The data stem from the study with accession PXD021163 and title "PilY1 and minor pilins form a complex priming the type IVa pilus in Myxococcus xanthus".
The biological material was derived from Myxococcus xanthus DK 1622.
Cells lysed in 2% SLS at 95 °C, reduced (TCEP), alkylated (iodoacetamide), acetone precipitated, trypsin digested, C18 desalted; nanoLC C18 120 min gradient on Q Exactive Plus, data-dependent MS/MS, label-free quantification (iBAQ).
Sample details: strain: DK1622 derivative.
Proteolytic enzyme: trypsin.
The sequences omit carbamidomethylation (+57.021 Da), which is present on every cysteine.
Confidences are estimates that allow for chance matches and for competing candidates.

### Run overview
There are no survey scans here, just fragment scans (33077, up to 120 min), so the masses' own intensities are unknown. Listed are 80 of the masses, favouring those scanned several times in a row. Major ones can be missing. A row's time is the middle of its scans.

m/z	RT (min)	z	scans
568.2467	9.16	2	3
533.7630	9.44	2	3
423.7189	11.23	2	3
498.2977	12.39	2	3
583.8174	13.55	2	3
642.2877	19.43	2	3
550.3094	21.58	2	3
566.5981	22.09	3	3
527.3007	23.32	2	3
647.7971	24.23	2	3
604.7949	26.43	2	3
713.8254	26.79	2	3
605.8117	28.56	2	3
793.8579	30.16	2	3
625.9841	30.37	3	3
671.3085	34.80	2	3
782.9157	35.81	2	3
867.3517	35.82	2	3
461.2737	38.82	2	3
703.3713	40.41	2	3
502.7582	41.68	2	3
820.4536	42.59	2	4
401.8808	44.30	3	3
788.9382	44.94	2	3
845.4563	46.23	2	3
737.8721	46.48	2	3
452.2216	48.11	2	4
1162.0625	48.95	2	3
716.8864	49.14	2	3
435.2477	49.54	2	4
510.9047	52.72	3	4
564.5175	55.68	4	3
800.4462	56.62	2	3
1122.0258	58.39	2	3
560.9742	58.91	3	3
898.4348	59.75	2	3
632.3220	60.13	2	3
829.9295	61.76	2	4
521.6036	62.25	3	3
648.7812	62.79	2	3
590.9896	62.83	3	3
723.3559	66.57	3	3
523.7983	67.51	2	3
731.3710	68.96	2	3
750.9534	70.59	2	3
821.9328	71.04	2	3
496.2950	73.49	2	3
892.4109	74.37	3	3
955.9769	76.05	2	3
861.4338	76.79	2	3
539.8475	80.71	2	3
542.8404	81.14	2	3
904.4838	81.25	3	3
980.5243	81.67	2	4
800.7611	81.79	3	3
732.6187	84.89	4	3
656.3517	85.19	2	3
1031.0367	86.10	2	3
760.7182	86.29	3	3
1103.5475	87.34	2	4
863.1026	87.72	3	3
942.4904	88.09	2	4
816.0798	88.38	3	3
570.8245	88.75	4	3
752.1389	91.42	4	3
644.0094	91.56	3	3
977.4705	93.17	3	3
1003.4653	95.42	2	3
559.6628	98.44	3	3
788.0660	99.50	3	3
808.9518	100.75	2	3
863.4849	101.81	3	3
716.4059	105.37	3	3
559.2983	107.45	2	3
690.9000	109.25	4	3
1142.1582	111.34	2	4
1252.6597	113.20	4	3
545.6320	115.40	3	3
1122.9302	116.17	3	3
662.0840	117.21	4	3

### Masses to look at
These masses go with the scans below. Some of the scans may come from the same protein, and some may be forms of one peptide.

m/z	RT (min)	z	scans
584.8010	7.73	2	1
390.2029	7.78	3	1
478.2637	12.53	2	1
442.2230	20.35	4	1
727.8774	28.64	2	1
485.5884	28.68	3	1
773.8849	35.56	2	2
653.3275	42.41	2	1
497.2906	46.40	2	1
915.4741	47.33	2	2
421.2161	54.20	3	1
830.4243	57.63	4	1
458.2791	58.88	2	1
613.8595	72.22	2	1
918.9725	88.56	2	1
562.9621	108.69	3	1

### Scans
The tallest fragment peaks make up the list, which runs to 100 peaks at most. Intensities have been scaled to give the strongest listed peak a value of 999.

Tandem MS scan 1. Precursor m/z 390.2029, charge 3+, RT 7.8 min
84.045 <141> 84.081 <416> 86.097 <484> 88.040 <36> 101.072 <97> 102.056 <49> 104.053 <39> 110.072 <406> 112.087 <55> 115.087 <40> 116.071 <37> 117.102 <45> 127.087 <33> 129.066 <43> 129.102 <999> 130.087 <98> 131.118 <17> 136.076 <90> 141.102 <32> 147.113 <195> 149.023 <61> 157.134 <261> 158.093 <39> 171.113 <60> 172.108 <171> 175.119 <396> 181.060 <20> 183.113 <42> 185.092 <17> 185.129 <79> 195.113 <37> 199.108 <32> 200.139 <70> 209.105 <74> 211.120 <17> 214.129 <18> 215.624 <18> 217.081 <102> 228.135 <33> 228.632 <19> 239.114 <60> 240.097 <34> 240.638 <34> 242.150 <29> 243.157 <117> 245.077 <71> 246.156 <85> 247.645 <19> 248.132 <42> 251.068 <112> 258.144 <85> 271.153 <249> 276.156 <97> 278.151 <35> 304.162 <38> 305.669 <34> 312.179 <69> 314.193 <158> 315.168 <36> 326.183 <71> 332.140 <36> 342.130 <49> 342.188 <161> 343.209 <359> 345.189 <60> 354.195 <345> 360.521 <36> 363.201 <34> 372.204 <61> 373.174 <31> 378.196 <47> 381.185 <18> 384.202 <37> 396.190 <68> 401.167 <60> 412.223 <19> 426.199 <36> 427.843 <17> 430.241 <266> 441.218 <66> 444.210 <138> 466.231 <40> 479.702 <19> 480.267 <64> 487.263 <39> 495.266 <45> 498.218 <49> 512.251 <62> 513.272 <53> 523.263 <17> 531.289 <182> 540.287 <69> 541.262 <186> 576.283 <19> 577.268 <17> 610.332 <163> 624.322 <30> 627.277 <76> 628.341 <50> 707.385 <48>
Peak annotations:
* 84.045 = E-H2O immonium
* 84.081 = K-NH3 immonium
* 88.040 = D immonium
* 102.056 = E immonium
* 112.087 = R-NH3 immonium
* 158.093 = y1-NH3
* 172.108 = y3 2+
* 175.119 = y1
* 183.113 = b2-NH3
* 200.139 = b2
* 215.624 = y4 2+
* 246.156 = y2
* 305.669 = y6-H2O 2+
* 315.168 = b3
* 326.183 = y3-NH3
* 342.130 = DEP internal
* 343.209 = y3
* 354.195 = y7-H2O 2+
* 363.201 = y7 2+
* 373.174 = KDE internal
* 384.202 = p-H2O 3+
* 426.199 = b4-H2O
* 430.241 = y4
* 444.210 = b4
* 531.289 = y5
* 541.262 = b5
* 610.332 = y6-H2O
* 628.341 = y6
* 707.385 = y7-H2O
First choice: AKDEPPTSPAR (98%)
From: Lipoprotein (MXAN_1539, Q1DC33)

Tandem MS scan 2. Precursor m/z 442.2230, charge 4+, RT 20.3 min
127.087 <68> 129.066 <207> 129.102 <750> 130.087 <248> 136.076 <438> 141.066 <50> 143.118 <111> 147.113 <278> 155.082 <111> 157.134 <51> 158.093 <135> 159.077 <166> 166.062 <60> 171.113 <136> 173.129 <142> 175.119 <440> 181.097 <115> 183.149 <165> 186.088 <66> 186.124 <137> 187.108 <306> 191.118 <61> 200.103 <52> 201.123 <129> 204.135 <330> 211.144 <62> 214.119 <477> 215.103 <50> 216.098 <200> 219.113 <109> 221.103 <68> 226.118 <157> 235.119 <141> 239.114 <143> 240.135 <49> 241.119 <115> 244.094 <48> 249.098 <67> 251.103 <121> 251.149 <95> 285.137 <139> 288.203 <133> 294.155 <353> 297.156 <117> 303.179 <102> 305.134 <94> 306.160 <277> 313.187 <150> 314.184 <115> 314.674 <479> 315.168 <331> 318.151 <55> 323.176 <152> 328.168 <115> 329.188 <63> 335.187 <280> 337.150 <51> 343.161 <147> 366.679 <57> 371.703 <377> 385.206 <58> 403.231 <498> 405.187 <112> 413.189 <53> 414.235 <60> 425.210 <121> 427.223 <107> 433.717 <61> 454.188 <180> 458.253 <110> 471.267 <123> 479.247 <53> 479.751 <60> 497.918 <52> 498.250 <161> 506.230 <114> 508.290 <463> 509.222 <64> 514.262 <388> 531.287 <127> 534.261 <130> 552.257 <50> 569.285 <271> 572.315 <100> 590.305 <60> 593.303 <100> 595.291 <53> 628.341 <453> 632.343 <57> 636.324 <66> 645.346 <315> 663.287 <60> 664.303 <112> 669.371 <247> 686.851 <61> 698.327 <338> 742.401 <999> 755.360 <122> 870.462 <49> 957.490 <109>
Peak annotations:
* 129.066 = b2
* 136.076 = Y immonium
* 158.093 = y1-NH3
* 175.119 = y1
* 216.098 = TGG internal
* 239.114 = b3-H2O
* 315.168 = GGSL internal
* 323.176 = y5 2+
* 371.703 = y6 2+
* 427.223 = y7-NH3 2+
* 479.247 = y8 2+
* 479.751 = y8 2+ M+1
* 508.290 = y4
* 552.257 = b6
* 636.324 = y12 2+
* 645.346 = y5
* 686.851 = y13 2+
* 742.401 = y6
* 870.462 = y7
* 957.490 = y8
First choice: AGQHTGGSLSQPHGLYR (98%)
From: Pilus biogenesis protein, TadE family (MXAN_4658, Q1D3E9)
Looks chimeric with: GVHFQEPQAQGK, charge 3, m/z 442.56; its peaks: y1 147.113, y2 204.135, b3 294.155, y4 403.231, y5 531.287, b5 569.285, y6 628.341, b6 698.327

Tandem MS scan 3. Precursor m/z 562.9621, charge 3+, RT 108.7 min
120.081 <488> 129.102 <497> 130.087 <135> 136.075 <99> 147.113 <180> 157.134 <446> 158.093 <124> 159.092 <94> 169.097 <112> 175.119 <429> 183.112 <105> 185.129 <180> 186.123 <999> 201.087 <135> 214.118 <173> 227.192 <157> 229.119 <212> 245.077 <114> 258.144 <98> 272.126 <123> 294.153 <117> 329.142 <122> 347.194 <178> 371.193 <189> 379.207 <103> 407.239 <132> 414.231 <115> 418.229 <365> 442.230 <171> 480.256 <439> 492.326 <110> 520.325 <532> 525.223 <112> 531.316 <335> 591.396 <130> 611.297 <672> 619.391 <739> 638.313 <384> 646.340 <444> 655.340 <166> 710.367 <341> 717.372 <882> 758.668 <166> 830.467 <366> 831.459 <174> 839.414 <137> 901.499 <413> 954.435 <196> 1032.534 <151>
Peak annotations:
* 129.102 = y1-H2O
* 130.087 = y1-NH3
* 147.113 = y1
* 157.134 = AL-CO internal
* 185.129 = AL internal
* 186.123 = a2
* 201.087 = AE internal
* 214.118 = b2
* 229.119 = DI internal
* 258.144 = y2-H2O
* 347.194 = y3
* 371.193 = AIAD internal
* 418.229 = y4
* 531.316 = y5
* 638.313 = b7-NH3
* 646.340 = y6
* 655.340 = b7
* 717.372 = y7
* 830.467 = y8
* 839.414 = b9-H2O
* 901.499 = y9
* 1032.534 = y10
First choice: NVGAEALMAIADIAAEK (99%)
From: Transglycosylase SLT domain protein (MXAN_3344, Q1D731)
Looks chimeric with: HGVLLVLDEVMTGFR, charge 3, m/z 562.64; its peaks: y1 175.119, b3 294.153, y3 379.207, b4 407.239, y4 480.256, b5 520.325, y5 611.297, b6 619.391, y6 710.367, y8 954.435

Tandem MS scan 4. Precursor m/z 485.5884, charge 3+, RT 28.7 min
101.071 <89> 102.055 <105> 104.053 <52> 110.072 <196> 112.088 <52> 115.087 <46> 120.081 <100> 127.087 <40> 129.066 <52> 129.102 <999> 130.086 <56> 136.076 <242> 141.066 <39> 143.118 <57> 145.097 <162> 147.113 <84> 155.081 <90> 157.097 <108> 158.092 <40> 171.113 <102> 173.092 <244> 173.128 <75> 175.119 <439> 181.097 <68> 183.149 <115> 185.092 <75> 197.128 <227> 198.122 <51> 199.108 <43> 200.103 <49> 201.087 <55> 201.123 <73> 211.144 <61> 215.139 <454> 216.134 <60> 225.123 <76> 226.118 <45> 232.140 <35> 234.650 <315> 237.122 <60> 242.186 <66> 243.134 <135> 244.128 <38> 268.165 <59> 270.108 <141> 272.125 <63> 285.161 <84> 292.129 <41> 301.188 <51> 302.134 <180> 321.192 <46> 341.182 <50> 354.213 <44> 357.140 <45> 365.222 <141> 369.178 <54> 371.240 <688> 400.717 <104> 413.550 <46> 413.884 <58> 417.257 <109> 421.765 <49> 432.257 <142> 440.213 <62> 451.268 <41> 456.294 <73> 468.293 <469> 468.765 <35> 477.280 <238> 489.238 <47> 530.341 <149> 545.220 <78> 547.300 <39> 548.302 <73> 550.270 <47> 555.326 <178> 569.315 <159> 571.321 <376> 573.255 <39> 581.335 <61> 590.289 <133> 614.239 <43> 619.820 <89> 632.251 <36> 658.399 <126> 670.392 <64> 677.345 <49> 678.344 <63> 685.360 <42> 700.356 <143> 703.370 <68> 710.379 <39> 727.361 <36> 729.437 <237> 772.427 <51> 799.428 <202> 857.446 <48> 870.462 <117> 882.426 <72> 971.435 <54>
Peak annotations:
* 102.055 = a1
* 112.088 = R-NH3 immonium
* 158.092 = y1-NH3
* 175.119 = y1
* 215.139 = a2
* 225.123 = b2-H2O
* 234.650 = y4 2+
* 243.134 = b2
* 354.213 = y3-NH3
* 357.140 = GDSP internal
* 371.240 = y3
* 451.268 = y4-NH3
* 468.293 = y4
* 550.270 = y10 2+
* 555.326 = y5
* 581.335 = b5-H2O
* 710.379 = b6-H2O
* 882.426 = b8-H2O
* 971.435 = y9
First choice: ELLKDEGDSPPVR (99%)
From: Transglycosylase SLT domain protein (MXAN_3344, Q1D731)

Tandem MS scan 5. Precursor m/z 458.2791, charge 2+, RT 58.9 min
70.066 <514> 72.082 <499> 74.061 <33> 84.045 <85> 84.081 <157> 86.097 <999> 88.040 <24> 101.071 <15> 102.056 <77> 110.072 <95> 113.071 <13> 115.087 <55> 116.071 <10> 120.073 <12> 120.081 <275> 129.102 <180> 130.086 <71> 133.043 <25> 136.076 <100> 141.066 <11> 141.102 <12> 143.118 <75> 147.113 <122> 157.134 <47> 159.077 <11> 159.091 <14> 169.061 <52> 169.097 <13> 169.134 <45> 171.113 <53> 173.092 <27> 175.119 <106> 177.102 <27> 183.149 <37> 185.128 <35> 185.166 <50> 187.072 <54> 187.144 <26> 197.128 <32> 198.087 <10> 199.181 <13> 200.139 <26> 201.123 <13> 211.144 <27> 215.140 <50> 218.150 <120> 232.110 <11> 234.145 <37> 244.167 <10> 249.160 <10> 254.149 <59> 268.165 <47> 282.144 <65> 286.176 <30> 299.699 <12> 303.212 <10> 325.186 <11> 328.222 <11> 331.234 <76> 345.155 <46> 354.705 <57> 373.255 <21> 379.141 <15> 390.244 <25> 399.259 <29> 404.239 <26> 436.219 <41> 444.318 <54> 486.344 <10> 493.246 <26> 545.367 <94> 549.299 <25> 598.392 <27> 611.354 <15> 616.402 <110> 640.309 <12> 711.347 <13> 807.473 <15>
Peak annotations:
* 74.061 = T immonium
* 84.045 = E-H2O immonium
* 84.081 = K-NH3 immonium
* 86.097 = L/I immonium
* 102.056 = a1
* 129.102 = y1-H2O
* 130.086 = y1-NH3
* 147.113 = y1
* 159.077 = a2
* 169.061 = b2-H2O
* 187.072 = b2
* 200.139 = y2-H2O
* 201.123 = y2-NH3
* 218.150 = y2
* 268.165 = LAT-H2O internal
* 282.144 = b3-H2O
* 286.176 = LAT internal
* 299.699 = y6-H2O 2+
* 328.222 = TLL internal
* 331.234 = y3
* 399.259 = LATL internal
* 444.318 = y4
* 545.367 = y5
* 598.392 = y6-H2O
* 616.402 = y6
First choice: EGLATLLAK (99%)
From: GTPase HflX (hflX, Q1DCL0)

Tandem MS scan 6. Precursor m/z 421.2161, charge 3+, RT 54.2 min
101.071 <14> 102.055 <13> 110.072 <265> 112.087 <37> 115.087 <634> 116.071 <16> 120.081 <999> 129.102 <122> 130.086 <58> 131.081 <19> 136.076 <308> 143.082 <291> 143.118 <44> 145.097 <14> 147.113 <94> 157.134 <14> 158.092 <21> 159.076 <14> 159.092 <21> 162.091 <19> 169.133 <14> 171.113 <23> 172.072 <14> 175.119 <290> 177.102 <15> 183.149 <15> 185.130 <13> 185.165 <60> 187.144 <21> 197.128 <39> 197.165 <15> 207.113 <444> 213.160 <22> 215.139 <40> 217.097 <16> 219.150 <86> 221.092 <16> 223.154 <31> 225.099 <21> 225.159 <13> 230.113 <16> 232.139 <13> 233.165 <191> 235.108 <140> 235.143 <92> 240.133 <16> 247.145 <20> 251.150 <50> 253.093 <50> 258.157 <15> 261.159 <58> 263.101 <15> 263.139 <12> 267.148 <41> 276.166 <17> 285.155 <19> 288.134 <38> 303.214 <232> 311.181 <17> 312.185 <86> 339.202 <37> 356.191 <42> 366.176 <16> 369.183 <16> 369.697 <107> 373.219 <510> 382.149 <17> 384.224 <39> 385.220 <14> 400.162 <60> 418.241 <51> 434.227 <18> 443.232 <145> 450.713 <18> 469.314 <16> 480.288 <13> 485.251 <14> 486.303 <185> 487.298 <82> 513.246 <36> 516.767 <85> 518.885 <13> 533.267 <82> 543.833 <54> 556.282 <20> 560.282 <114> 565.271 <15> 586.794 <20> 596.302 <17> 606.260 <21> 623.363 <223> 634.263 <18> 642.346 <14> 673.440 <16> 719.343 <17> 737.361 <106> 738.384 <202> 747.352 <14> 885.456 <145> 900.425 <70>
Peak annotations:
* 110.072 = H immonium
* 112.087 = R-NH3 immonium
* 115.087 = a2
* 120.081 = F immonium
* 131.081 = AS-CO internal
* 143.082 = b2
* 158.092 = y1-NH3
* 159.076 = AS internal
* 175.119 = y1
* 207.113 = SF-CO internal
* 217.097 = SF-H2O internal
* 223.154 = HL-CO internal
* 225.099 = DH-CO internal
* 230.113 = b3
* 235.108 = SF internal
* 235.143 = y4-NH3 2+
* 251.150 = HL internal
* 253.093 = DH internal
* 258.157 = y2-H2O
* 263.101 = FD internal
* 276.166 = y2
* 312.185 = y5 2+
* 356.191 = y3-NH3
* 366.176 = DHL internal
* 369.697 = y6 2+
* 373.219 = y3
* 400.162 = FDH internal
* 434.227 = y7-H2O 2+
* 443.232 = y7 2+
* 486.303 = y4
* 513.246 = FDHL internal
* 516.767 = y8 2+
* 560.282 = y9 2+
* 586.794 = y10-H2O 2+
* 623.363 = y5
* 738.384 = y6
* 885.456 = y7
First choice: AASFFDHLPTR (99%)
From: SsrA-binding protein (smpB, Q1DAN7)

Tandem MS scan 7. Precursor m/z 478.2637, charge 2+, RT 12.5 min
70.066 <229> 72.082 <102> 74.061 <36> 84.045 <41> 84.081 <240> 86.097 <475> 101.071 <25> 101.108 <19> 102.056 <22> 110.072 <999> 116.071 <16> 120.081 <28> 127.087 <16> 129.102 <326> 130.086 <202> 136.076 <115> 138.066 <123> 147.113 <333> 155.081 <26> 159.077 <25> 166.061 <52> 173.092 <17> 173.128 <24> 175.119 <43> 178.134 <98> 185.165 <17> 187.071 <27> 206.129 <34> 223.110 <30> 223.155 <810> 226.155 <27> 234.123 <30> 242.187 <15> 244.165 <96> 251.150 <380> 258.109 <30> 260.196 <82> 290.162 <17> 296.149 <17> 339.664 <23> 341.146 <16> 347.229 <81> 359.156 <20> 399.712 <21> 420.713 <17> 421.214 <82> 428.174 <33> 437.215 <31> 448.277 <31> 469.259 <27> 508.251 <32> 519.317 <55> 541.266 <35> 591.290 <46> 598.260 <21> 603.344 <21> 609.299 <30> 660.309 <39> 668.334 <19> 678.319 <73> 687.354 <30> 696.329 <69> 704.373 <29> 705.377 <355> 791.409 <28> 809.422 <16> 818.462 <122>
Peak annotations:
* 74.061 = T immonium
* 84.045 = E-H2O immonium
* 84.081 = K-NH3 immonium
* 86.097 = L/I immonium
* 101.108 = K immonium
* 102.056 = E immonium
* 110.072 = H immonium
* 129.102 = y1-H2O
* 130.086 = y1-NH3
* 147.113 = y1
* 155.081 = AT-H2O internal
* 159.077 = GE-CO internal
* 173.092 = AT internal
* 187.071 = GE internal
* 223.155 = a2
* 242.187 = y2-H2O
* 251.150 = b2
* 258.109 = GEA internal
* 260.196 = y2
* 290.162 = b3-H2O
* 296.149 = b6-H2O 2+
* 339.664 = b7-H2O 2+
* 347.229 = y3
* 359.156 = GEAT internal
* 437.215 = b4
* 448.277 = y4
* 469.259 = p-H2O 2+
* 508.251 = b5
* 519.317 = y5
* 591.290 = b6-H2O
* 609.299 = b6
* 668.334 = a7
* 678.319 = b7-H2O
* 696.329 = b7
* 705.377 = y7
* 791.409 = b8-H2O
* 809.422 = b8
* 818.462 = y8
First choice: HIGEATSLK (99%)
From: GTPase HflX (hflX, Q1DCL0)

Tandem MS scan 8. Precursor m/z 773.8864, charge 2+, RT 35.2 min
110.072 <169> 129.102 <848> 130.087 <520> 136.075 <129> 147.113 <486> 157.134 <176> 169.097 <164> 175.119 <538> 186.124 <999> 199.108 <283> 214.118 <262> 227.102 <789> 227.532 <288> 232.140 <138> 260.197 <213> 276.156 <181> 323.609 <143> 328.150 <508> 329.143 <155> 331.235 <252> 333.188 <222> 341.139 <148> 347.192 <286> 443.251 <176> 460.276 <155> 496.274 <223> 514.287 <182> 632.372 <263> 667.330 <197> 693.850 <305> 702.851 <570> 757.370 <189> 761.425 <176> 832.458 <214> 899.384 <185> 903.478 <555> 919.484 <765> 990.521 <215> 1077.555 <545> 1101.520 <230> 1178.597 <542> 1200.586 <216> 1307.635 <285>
Peak annotations:
* 175.119 = y1
* 232.140 = y2
* 328.150 = PET internal
* 333.188 = y3
* 632.372 = y6
* 693.850 = y14-H2O 2+
* 702.851 = y14 2+
* 832.458 = y8
* 919.484 = y9
* 990.521 = y10
* 1077.555 = y11
* 1178.597 = y12
* 1307.635 = y13
First choice: AAPETSASAEVSITGR (99%)
From: Lipoprotein (MXAN_1539, Q1DC33)

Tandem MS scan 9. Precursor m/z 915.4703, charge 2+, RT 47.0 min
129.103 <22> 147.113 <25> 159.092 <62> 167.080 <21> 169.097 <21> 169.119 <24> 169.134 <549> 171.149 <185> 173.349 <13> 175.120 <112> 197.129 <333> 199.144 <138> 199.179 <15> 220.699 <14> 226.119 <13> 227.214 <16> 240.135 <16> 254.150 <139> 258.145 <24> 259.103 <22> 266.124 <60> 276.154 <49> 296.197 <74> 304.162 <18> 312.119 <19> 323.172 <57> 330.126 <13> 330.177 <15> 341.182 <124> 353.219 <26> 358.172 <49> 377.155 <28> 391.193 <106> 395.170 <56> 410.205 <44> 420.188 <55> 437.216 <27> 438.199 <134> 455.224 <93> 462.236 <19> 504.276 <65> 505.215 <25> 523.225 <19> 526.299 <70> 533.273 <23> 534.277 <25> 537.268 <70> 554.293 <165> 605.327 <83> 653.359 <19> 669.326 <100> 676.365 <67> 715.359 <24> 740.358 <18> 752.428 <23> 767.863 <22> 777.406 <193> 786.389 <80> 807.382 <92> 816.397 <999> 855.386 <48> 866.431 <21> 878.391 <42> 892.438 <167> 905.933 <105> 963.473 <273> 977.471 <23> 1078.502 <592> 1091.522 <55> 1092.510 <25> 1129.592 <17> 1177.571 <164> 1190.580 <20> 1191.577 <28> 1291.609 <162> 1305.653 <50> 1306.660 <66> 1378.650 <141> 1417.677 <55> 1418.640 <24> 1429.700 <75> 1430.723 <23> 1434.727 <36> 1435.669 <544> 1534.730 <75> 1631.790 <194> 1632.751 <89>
Peak annotations:
* 169.134 = VP-CO internal
* 171.149 = a2
* 175.120 = y1
* 197.129 = VP internal
* 199.144 = b2
* 254.150 = PVG internal
* 259.103 = GSN internal
* 296.197 = b3
* 304.162 = y2
* 341.182 = PVGS internal
* 353.219 = VPVG internal
* 358.172 = VGSN internal
* 391.193 = y3
* 455.224 = PVGSN internal
* 504.276 = y4
* 554.293 = PVGSNV internal
* 605.327 = y5
* 653.359 = b7
* 676.365 = y6
* 752.428 = b8
* 767.863 = y15 2+
* 777.406 = y7
* 807.382 = y16-H2O 2+
* 816.397 = y16 2+
* 892.438 = y8
* 963.473 = y9
* 1078.502 = y10
* 1177.571 = y11
* 1291.609 = y12
* 1378.650 = y13
* 1418.640 = y14-NH3
* 1435.669 = y14
* 1534.730 = y15
* 1631.790 = y16
First choice: VVPVGSNVDADTATLSER (99%)
From: Lipoprotein (MXAN_1539, Q1DC33)

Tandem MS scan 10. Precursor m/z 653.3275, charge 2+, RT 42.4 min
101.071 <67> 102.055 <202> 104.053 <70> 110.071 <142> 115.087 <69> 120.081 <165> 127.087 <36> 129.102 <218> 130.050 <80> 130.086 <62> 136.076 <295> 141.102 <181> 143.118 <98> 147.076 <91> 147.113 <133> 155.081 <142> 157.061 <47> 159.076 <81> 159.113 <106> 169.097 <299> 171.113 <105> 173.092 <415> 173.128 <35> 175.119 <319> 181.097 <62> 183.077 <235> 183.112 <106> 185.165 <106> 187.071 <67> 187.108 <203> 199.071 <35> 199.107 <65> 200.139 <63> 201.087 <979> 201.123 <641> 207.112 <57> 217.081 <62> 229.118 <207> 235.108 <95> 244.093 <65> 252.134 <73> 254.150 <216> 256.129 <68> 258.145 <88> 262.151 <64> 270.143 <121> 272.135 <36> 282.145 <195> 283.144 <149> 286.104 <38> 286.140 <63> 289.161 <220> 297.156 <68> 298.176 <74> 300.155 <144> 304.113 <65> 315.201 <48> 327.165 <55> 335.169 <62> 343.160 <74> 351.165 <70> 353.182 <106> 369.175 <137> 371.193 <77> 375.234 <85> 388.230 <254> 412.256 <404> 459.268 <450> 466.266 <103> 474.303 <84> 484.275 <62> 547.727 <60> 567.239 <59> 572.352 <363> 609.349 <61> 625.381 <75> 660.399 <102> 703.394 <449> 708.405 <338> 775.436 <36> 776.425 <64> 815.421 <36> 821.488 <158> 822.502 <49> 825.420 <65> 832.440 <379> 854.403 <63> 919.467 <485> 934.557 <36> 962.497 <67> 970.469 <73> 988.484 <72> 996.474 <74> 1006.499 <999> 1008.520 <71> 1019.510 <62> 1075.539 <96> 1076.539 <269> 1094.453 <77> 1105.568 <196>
Peak annotations:
* 102.055 = a1
* 104.053 = M immonium
* 143.118 = AV-CO internal
* 159.113 = VS-CO internal
* 169.097 = VS-H2O internal
* 171.113 = AV internal
* 173.092 = a2
* 175.119 = y1
* 183.077 = b2-H2O
* 187.108 = VS internal
* 199.071 = SE-H2O internal
* 201.087 = b2
* 217.081 = SE internal
* 258.145 = AVS internal
* 272.135 = y2-NH3
* 282.145 = b3-H2O
* 286.104 = SSE-H2O internal
* 289.161 = y2
* 300.155 = b3
* 304.113 = SSE internal
* 369.175 = b4-H2O
* 388.230 = y3
* 459.268 = y4
* 572.352 = y5
* 703.394 = y6
* 832.440 = y7
* 919.467 = y8
* 988.484 = y9-H2O
* 1006.499 = y9
* 1105.568 = y10
First choice: EAVSSEMLAVNR (99%)
From: Transglycosylase SLT domain protein (MXAN_3344, Q1D731)

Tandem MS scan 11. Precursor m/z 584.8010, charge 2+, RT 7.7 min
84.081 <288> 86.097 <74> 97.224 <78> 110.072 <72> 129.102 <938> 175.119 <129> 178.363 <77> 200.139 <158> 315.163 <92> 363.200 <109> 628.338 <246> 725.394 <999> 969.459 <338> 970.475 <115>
The same neutral mass as scan 1, in a different charge state and at about the same time. Shared peaks include scan 1's b2, b3, y1, y6 and y7 2+.
Peak annotations:
* 84.081 = K-NH3 immonium
* 175.119 = y1
* 200.139 = b2
* 315.163 = b3
* 363.200 = y7 2+
* 628.338 = y6
* 725.394 = y7
* 969.459 = y9
First choice: AKDEPPTSPAR (99%)
From: Lipoprotein (MXAN_1539, Q1DC33)

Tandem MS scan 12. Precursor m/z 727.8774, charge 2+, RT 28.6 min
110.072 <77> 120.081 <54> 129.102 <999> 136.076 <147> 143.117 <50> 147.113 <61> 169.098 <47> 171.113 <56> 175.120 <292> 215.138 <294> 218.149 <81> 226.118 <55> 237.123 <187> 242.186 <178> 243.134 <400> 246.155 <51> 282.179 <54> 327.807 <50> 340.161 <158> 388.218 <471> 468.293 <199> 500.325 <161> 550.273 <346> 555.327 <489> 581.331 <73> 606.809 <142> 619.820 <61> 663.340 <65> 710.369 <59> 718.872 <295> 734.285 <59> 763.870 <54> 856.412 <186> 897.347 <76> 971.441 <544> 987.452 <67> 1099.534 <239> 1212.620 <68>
Same neutral mass as scan 4, at another charge and at about the same time. The peaks in common include that scan's b2, y1, y4, y5, y9 and y10 2+.
Peak annotations:
* 175.120 = y1
* 215.138 = a2
* 242.186 = LK internal
* 243.134 = b2
* 468.293 = y4
* 550.273 = y10 2+
* 555.327 = y5
* 581.331 = b5-H2O
* 606.809 = y11 2+
* 710.369 = b6-H2O
* 718.872 = p-H2O 2+
* 856.412 = y8
* 971.441 = y9
* 987.452 = b9
* 1099.534 = y10
* 1212.620 = y11
First choice: ELLKDEGDSPPVR (99%)
From: Transglycosylase SLT domain protein (MXAN_3344, Q1D731)

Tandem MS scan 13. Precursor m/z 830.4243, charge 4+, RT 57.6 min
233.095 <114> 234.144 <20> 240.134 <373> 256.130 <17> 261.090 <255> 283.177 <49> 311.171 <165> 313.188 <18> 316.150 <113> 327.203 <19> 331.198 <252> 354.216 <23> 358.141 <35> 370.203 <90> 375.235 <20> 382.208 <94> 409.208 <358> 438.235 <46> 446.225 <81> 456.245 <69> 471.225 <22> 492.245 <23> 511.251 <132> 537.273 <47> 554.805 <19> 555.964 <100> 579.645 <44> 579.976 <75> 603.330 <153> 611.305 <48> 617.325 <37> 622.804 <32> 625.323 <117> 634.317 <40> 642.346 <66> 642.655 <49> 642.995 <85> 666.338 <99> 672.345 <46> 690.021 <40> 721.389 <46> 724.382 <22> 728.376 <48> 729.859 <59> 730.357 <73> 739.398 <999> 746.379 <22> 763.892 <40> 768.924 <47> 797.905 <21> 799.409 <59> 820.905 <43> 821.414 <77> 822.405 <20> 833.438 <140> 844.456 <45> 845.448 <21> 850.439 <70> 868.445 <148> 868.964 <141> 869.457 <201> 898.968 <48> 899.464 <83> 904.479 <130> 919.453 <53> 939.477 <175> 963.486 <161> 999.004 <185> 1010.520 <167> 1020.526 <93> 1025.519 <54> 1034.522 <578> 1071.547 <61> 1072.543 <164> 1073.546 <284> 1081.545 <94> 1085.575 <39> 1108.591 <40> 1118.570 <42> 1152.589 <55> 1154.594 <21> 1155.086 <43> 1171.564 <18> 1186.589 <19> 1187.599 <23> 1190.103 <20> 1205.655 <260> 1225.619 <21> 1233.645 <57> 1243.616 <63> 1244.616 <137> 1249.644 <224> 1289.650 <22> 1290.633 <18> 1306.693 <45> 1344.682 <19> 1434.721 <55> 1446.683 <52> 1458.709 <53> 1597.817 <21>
Peak annotations:
* 233.095 = a2
* 234.144 = y2
* 240.134 = AAP internal
* 261.090 = b2
* 311.171 = AAPA internal
* 313.188 = y3-H2O
* 331.198 = y3
* 358.141 = b3
* 370.203 = y7 2+
* 382.208 = PAAAA internal
* 409.208 = PPVD internal
* 446.225 = y4
* 471.225 = b4
* 492.245 = PPPAE internal
* 511.251 = PAAAAE internal
* 625.323 = y13 2+
* 642.346 = y6
* 721.389 = y7-H2O
* 724.382 = b6
* 739.398 = y7
* 868.445 = y8
* 939.477 = y9
* 1010.520 = y10
* 1081.545 = y11
* 1152.589 = y12
* 1249.644 = y13
* 1290.633 = b26 2+
First choice: MEPIPRPPGM(+15.99)KDAPPPAEAAPAAAAEPPVDPSK (90%)
From: Lipoprotein (MXAN_1539, Q1DC33)

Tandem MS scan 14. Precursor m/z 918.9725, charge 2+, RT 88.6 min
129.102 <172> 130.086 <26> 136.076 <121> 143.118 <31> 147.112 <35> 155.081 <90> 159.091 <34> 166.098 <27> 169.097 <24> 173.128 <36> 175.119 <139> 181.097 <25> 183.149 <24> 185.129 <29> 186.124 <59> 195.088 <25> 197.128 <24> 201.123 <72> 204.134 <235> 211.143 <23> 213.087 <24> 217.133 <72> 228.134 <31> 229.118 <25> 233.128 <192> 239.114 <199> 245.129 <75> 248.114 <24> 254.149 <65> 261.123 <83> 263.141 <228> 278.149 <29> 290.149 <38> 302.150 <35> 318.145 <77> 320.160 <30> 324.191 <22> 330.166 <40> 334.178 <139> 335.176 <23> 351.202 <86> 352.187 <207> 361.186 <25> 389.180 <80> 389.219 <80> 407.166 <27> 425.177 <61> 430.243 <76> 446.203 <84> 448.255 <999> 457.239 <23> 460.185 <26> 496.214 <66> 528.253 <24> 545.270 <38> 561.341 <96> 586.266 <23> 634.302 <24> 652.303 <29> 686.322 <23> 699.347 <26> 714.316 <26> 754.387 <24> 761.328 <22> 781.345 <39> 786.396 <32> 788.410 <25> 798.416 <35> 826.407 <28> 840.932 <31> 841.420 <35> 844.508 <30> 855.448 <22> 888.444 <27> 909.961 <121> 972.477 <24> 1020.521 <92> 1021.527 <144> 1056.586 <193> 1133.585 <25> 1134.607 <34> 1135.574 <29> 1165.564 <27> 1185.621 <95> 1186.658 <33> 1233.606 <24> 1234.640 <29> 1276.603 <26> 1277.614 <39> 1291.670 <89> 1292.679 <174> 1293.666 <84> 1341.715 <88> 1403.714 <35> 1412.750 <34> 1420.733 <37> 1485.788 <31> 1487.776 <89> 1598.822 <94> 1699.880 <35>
Peak annotations:
* 175.119 = y1
* 239.114 = b2
* 407.166 = b4-H2O
* 425.177 = b4
* 496.214 = b5
* 652.303 = b7
* 781.345 = b8
* 844.508 = y7
* 909.961 = p-H2O 2+
* 1056.586 = y9
* 1185.621 = y10
* 1341.715 = y12
* 1412.750 = y13
* 1598.822 = y15
* 1699.880 = y16
First choice: HTADAGVEPDLLQALMR (90%)
From: Transglycosylase SLT domain protein (MXAN_3344, Q1D731)

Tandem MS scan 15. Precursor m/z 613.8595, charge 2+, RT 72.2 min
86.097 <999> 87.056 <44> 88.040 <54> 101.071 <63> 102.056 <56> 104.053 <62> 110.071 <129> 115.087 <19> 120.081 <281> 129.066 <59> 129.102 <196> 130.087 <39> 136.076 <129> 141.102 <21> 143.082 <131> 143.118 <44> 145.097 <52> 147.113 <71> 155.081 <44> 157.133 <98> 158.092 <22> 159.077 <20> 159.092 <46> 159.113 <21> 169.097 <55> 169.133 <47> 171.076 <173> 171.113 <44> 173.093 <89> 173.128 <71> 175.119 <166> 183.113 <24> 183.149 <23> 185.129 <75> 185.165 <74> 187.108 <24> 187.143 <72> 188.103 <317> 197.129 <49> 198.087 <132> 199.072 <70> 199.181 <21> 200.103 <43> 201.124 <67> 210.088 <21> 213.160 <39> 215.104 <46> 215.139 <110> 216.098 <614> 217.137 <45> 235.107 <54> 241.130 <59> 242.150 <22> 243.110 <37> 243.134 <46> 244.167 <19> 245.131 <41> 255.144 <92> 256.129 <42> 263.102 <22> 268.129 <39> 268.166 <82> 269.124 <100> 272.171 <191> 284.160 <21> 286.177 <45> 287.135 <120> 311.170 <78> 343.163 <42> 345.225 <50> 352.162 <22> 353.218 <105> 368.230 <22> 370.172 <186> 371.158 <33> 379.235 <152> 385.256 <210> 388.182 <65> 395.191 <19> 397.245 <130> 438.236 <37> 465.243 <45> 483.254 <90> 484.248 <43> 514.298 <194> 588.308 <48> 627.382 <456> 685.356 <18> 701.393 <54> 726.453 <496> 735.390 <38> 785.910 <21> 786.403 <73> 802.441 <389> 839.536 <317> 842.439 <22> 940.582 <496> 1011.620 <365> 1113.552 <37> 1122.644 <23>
Peak annotations:
* 86.097 = L/I immonium
* 87.056 = a1
* 102.056 = E immonium
* 145.097 = TA-CO internal
* 155.081 = TA-H2O internal
* 158.092 = y1-NH3
* 173.093 = TA internal
* 175.119 = y1
* 185.165 = LV-CO internal
* 187.143 = TL-CO internal
* 188.103 = a2
* 197.129 = TL-H2O internal
* 198.087 = b2-H2O
* 199.072 = b2-NH3
* 213.160 = LV internal
* 215.139 = TL internal
* 216.098 = b2
* 243.134 = LE internal
* 255.144 = y2-NH3
* 268.166 = ATL-H2O internal
* 269.124 = b3-H2O
* 272.171 = y2
* 286.177 = ATL internal
* 287.135 = b3
* 368.230 = y3-NH3
* 370.172 = b4-H2O
* 371.158 = b4-NH3
* 385.256 = y3
* 388.182 = b4
* 483.254 = b5-H2O
* 514.298 = y4
* 627.382 = y5
* 726.453 = y6
* 839.536 = y7
* 940.582 = y8
* 1011.620 = y9
First choice: NTATLVLELPR (99%)
From: Lipoprotein (MXAN_1539, Q1DC33)

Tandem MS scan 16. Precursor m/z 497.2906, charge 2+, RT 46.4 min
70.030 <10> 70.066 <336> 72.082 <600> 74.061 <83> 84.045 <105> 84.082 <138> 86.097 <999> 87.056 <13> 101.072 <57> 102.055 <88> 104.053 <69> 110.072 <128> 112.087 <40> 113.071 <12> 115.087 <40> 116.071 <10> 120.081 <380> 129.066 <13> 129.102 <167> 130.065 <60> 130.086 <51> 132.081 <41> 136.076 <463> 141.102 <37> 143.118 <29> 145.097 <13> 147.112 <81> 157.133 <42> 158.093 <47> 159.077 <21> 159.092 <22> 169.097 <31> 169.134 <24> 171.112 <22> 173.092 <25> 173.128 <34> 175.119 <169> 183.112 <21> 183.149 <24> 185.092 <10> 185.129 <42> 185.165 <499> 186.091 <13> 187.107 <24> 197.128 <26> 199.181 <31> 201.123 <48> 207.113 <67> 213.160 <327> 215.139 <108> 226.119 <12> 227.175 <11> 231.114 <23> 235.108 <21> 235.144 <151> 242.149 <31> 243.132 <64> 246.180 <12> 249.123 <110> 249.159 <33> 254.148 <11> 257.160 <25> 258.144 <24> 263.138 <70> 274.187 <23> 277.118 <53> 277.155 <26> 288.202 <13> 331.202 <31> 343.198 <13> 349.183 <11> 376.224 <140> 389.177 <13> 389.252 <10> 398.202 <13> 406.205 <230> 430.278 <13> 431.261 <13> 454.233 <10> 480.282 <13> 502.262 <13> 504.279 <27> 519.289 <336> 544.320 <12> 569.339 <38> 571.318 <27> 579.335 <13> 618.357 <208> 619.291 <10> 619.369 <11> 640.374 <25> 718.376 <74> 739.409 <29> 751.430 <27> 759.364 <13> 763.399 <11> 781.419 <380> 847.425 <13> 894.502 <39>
Peak annotations:
* 72.082 = V immonium
* 86.097 = L/I immonium
* 112.087 = R-NH3 immonium
* 136.076 = Y immonium
* 143.118 = LG-CO internal
* 158.093 = y1-NH3
* 171.112 = LG internal
* 175.119 = y1
* 185.165 = a2
* 213.160 = b2
* 235.144 = YV-CO internal
* 249.159 = LY-CO internal
* 258.144 = LGS internal
* 263.138 = YV internal
* 277.155 = LY internal
* 349.183 = y3
* 376.224 = b3
* 389.177 = y4-NH3
* 406.205 = y4
* 502.262 = y5-NH3
* 519.289 = y5
* 618.357 = y6
* 781.419 = y7
* 894.502 = y8
First choice: VLYVLGSSR (99%)
From: Transglycosylase SLT domain protein (MXAN_3344, Q1D731)

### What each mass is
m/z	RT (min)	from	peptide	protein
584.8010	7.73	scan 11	AKDEPPTSPAR	Lipoprotein (Q1DC33)
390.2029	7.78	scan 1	AKDEPPTSPAR	Lipoprotein (Q1DC33)
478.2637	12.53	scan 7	HIGEATSLK	hflX
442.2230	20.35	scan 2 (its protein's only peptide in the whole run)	AGQHTGGSLSQPHGLYR	Pilus biogenesis protein, TadE family (Q1D3E9) (rests on one peptide)
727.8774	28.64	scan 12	ELLKDEGDSPPVR	Transglycosylase SLT domain protein (Q1D731)
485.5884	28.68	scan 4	ELLKDEGDSPPVR	Transglycosylase SLT domain protein (Q1D731)
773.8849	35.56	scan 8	AAPETSASAEVSITGR	Lipoprotein (Q1DC33)
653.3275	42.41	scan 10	EAVSSEMLAVNR	Transglycosylase SLT domain protein (Q1D731)
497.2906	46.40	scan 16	VLYVLGSSR	Transglycosylase SLT domain protein (Q1D731)
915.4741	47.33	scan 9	VVPVGSNVDADTATLSER	Lipoprotein (Q1DC33)
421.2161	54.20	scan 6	AASFFDHLPTR	smpB
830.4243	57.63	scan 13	MEPIPRPPGM(+15.99)KDAPPPAEAAPAAAAEPPVDPSK	Lipoprotein (Q1DC33)
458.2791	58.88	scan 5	EGLATLLAK	hflX
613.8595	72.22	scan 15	NTATLVLELPR	Lipoprotein (Q1DC33)
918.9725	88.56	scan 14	HTADAGVEPDLLQALMR	Transglycosylase SLT domain protein (Q1D731)
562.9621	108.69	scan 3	NVGAEALMAIADIAAEK	Transglycosylase SLT domain protein (Q1D731)

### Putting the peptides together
- Scans 1, 8, 9, 11, 13 and 15: 5 peptides of Lipoprotein (MXAN_1539, Q1DC33). These scans cover residues 25-57, 133-150, 163-173, 240-250 and 268-283 of its 341 residues.
- Scans 3, 4, 10, 12, 14 and 16: 5 peptides of Transglycosylase SLT domain protein (MXAN_3344, Q1D731). These scans cover residues 123-135, 238-254, 368-376, 573-584 and 647-663 of its 801 residues.
- Scans 5 and 7: 2 peptides of GTPase HflX (hflX, Q1DCL0). These scans cover residues 271-279 and 525-533 of its 550 residues.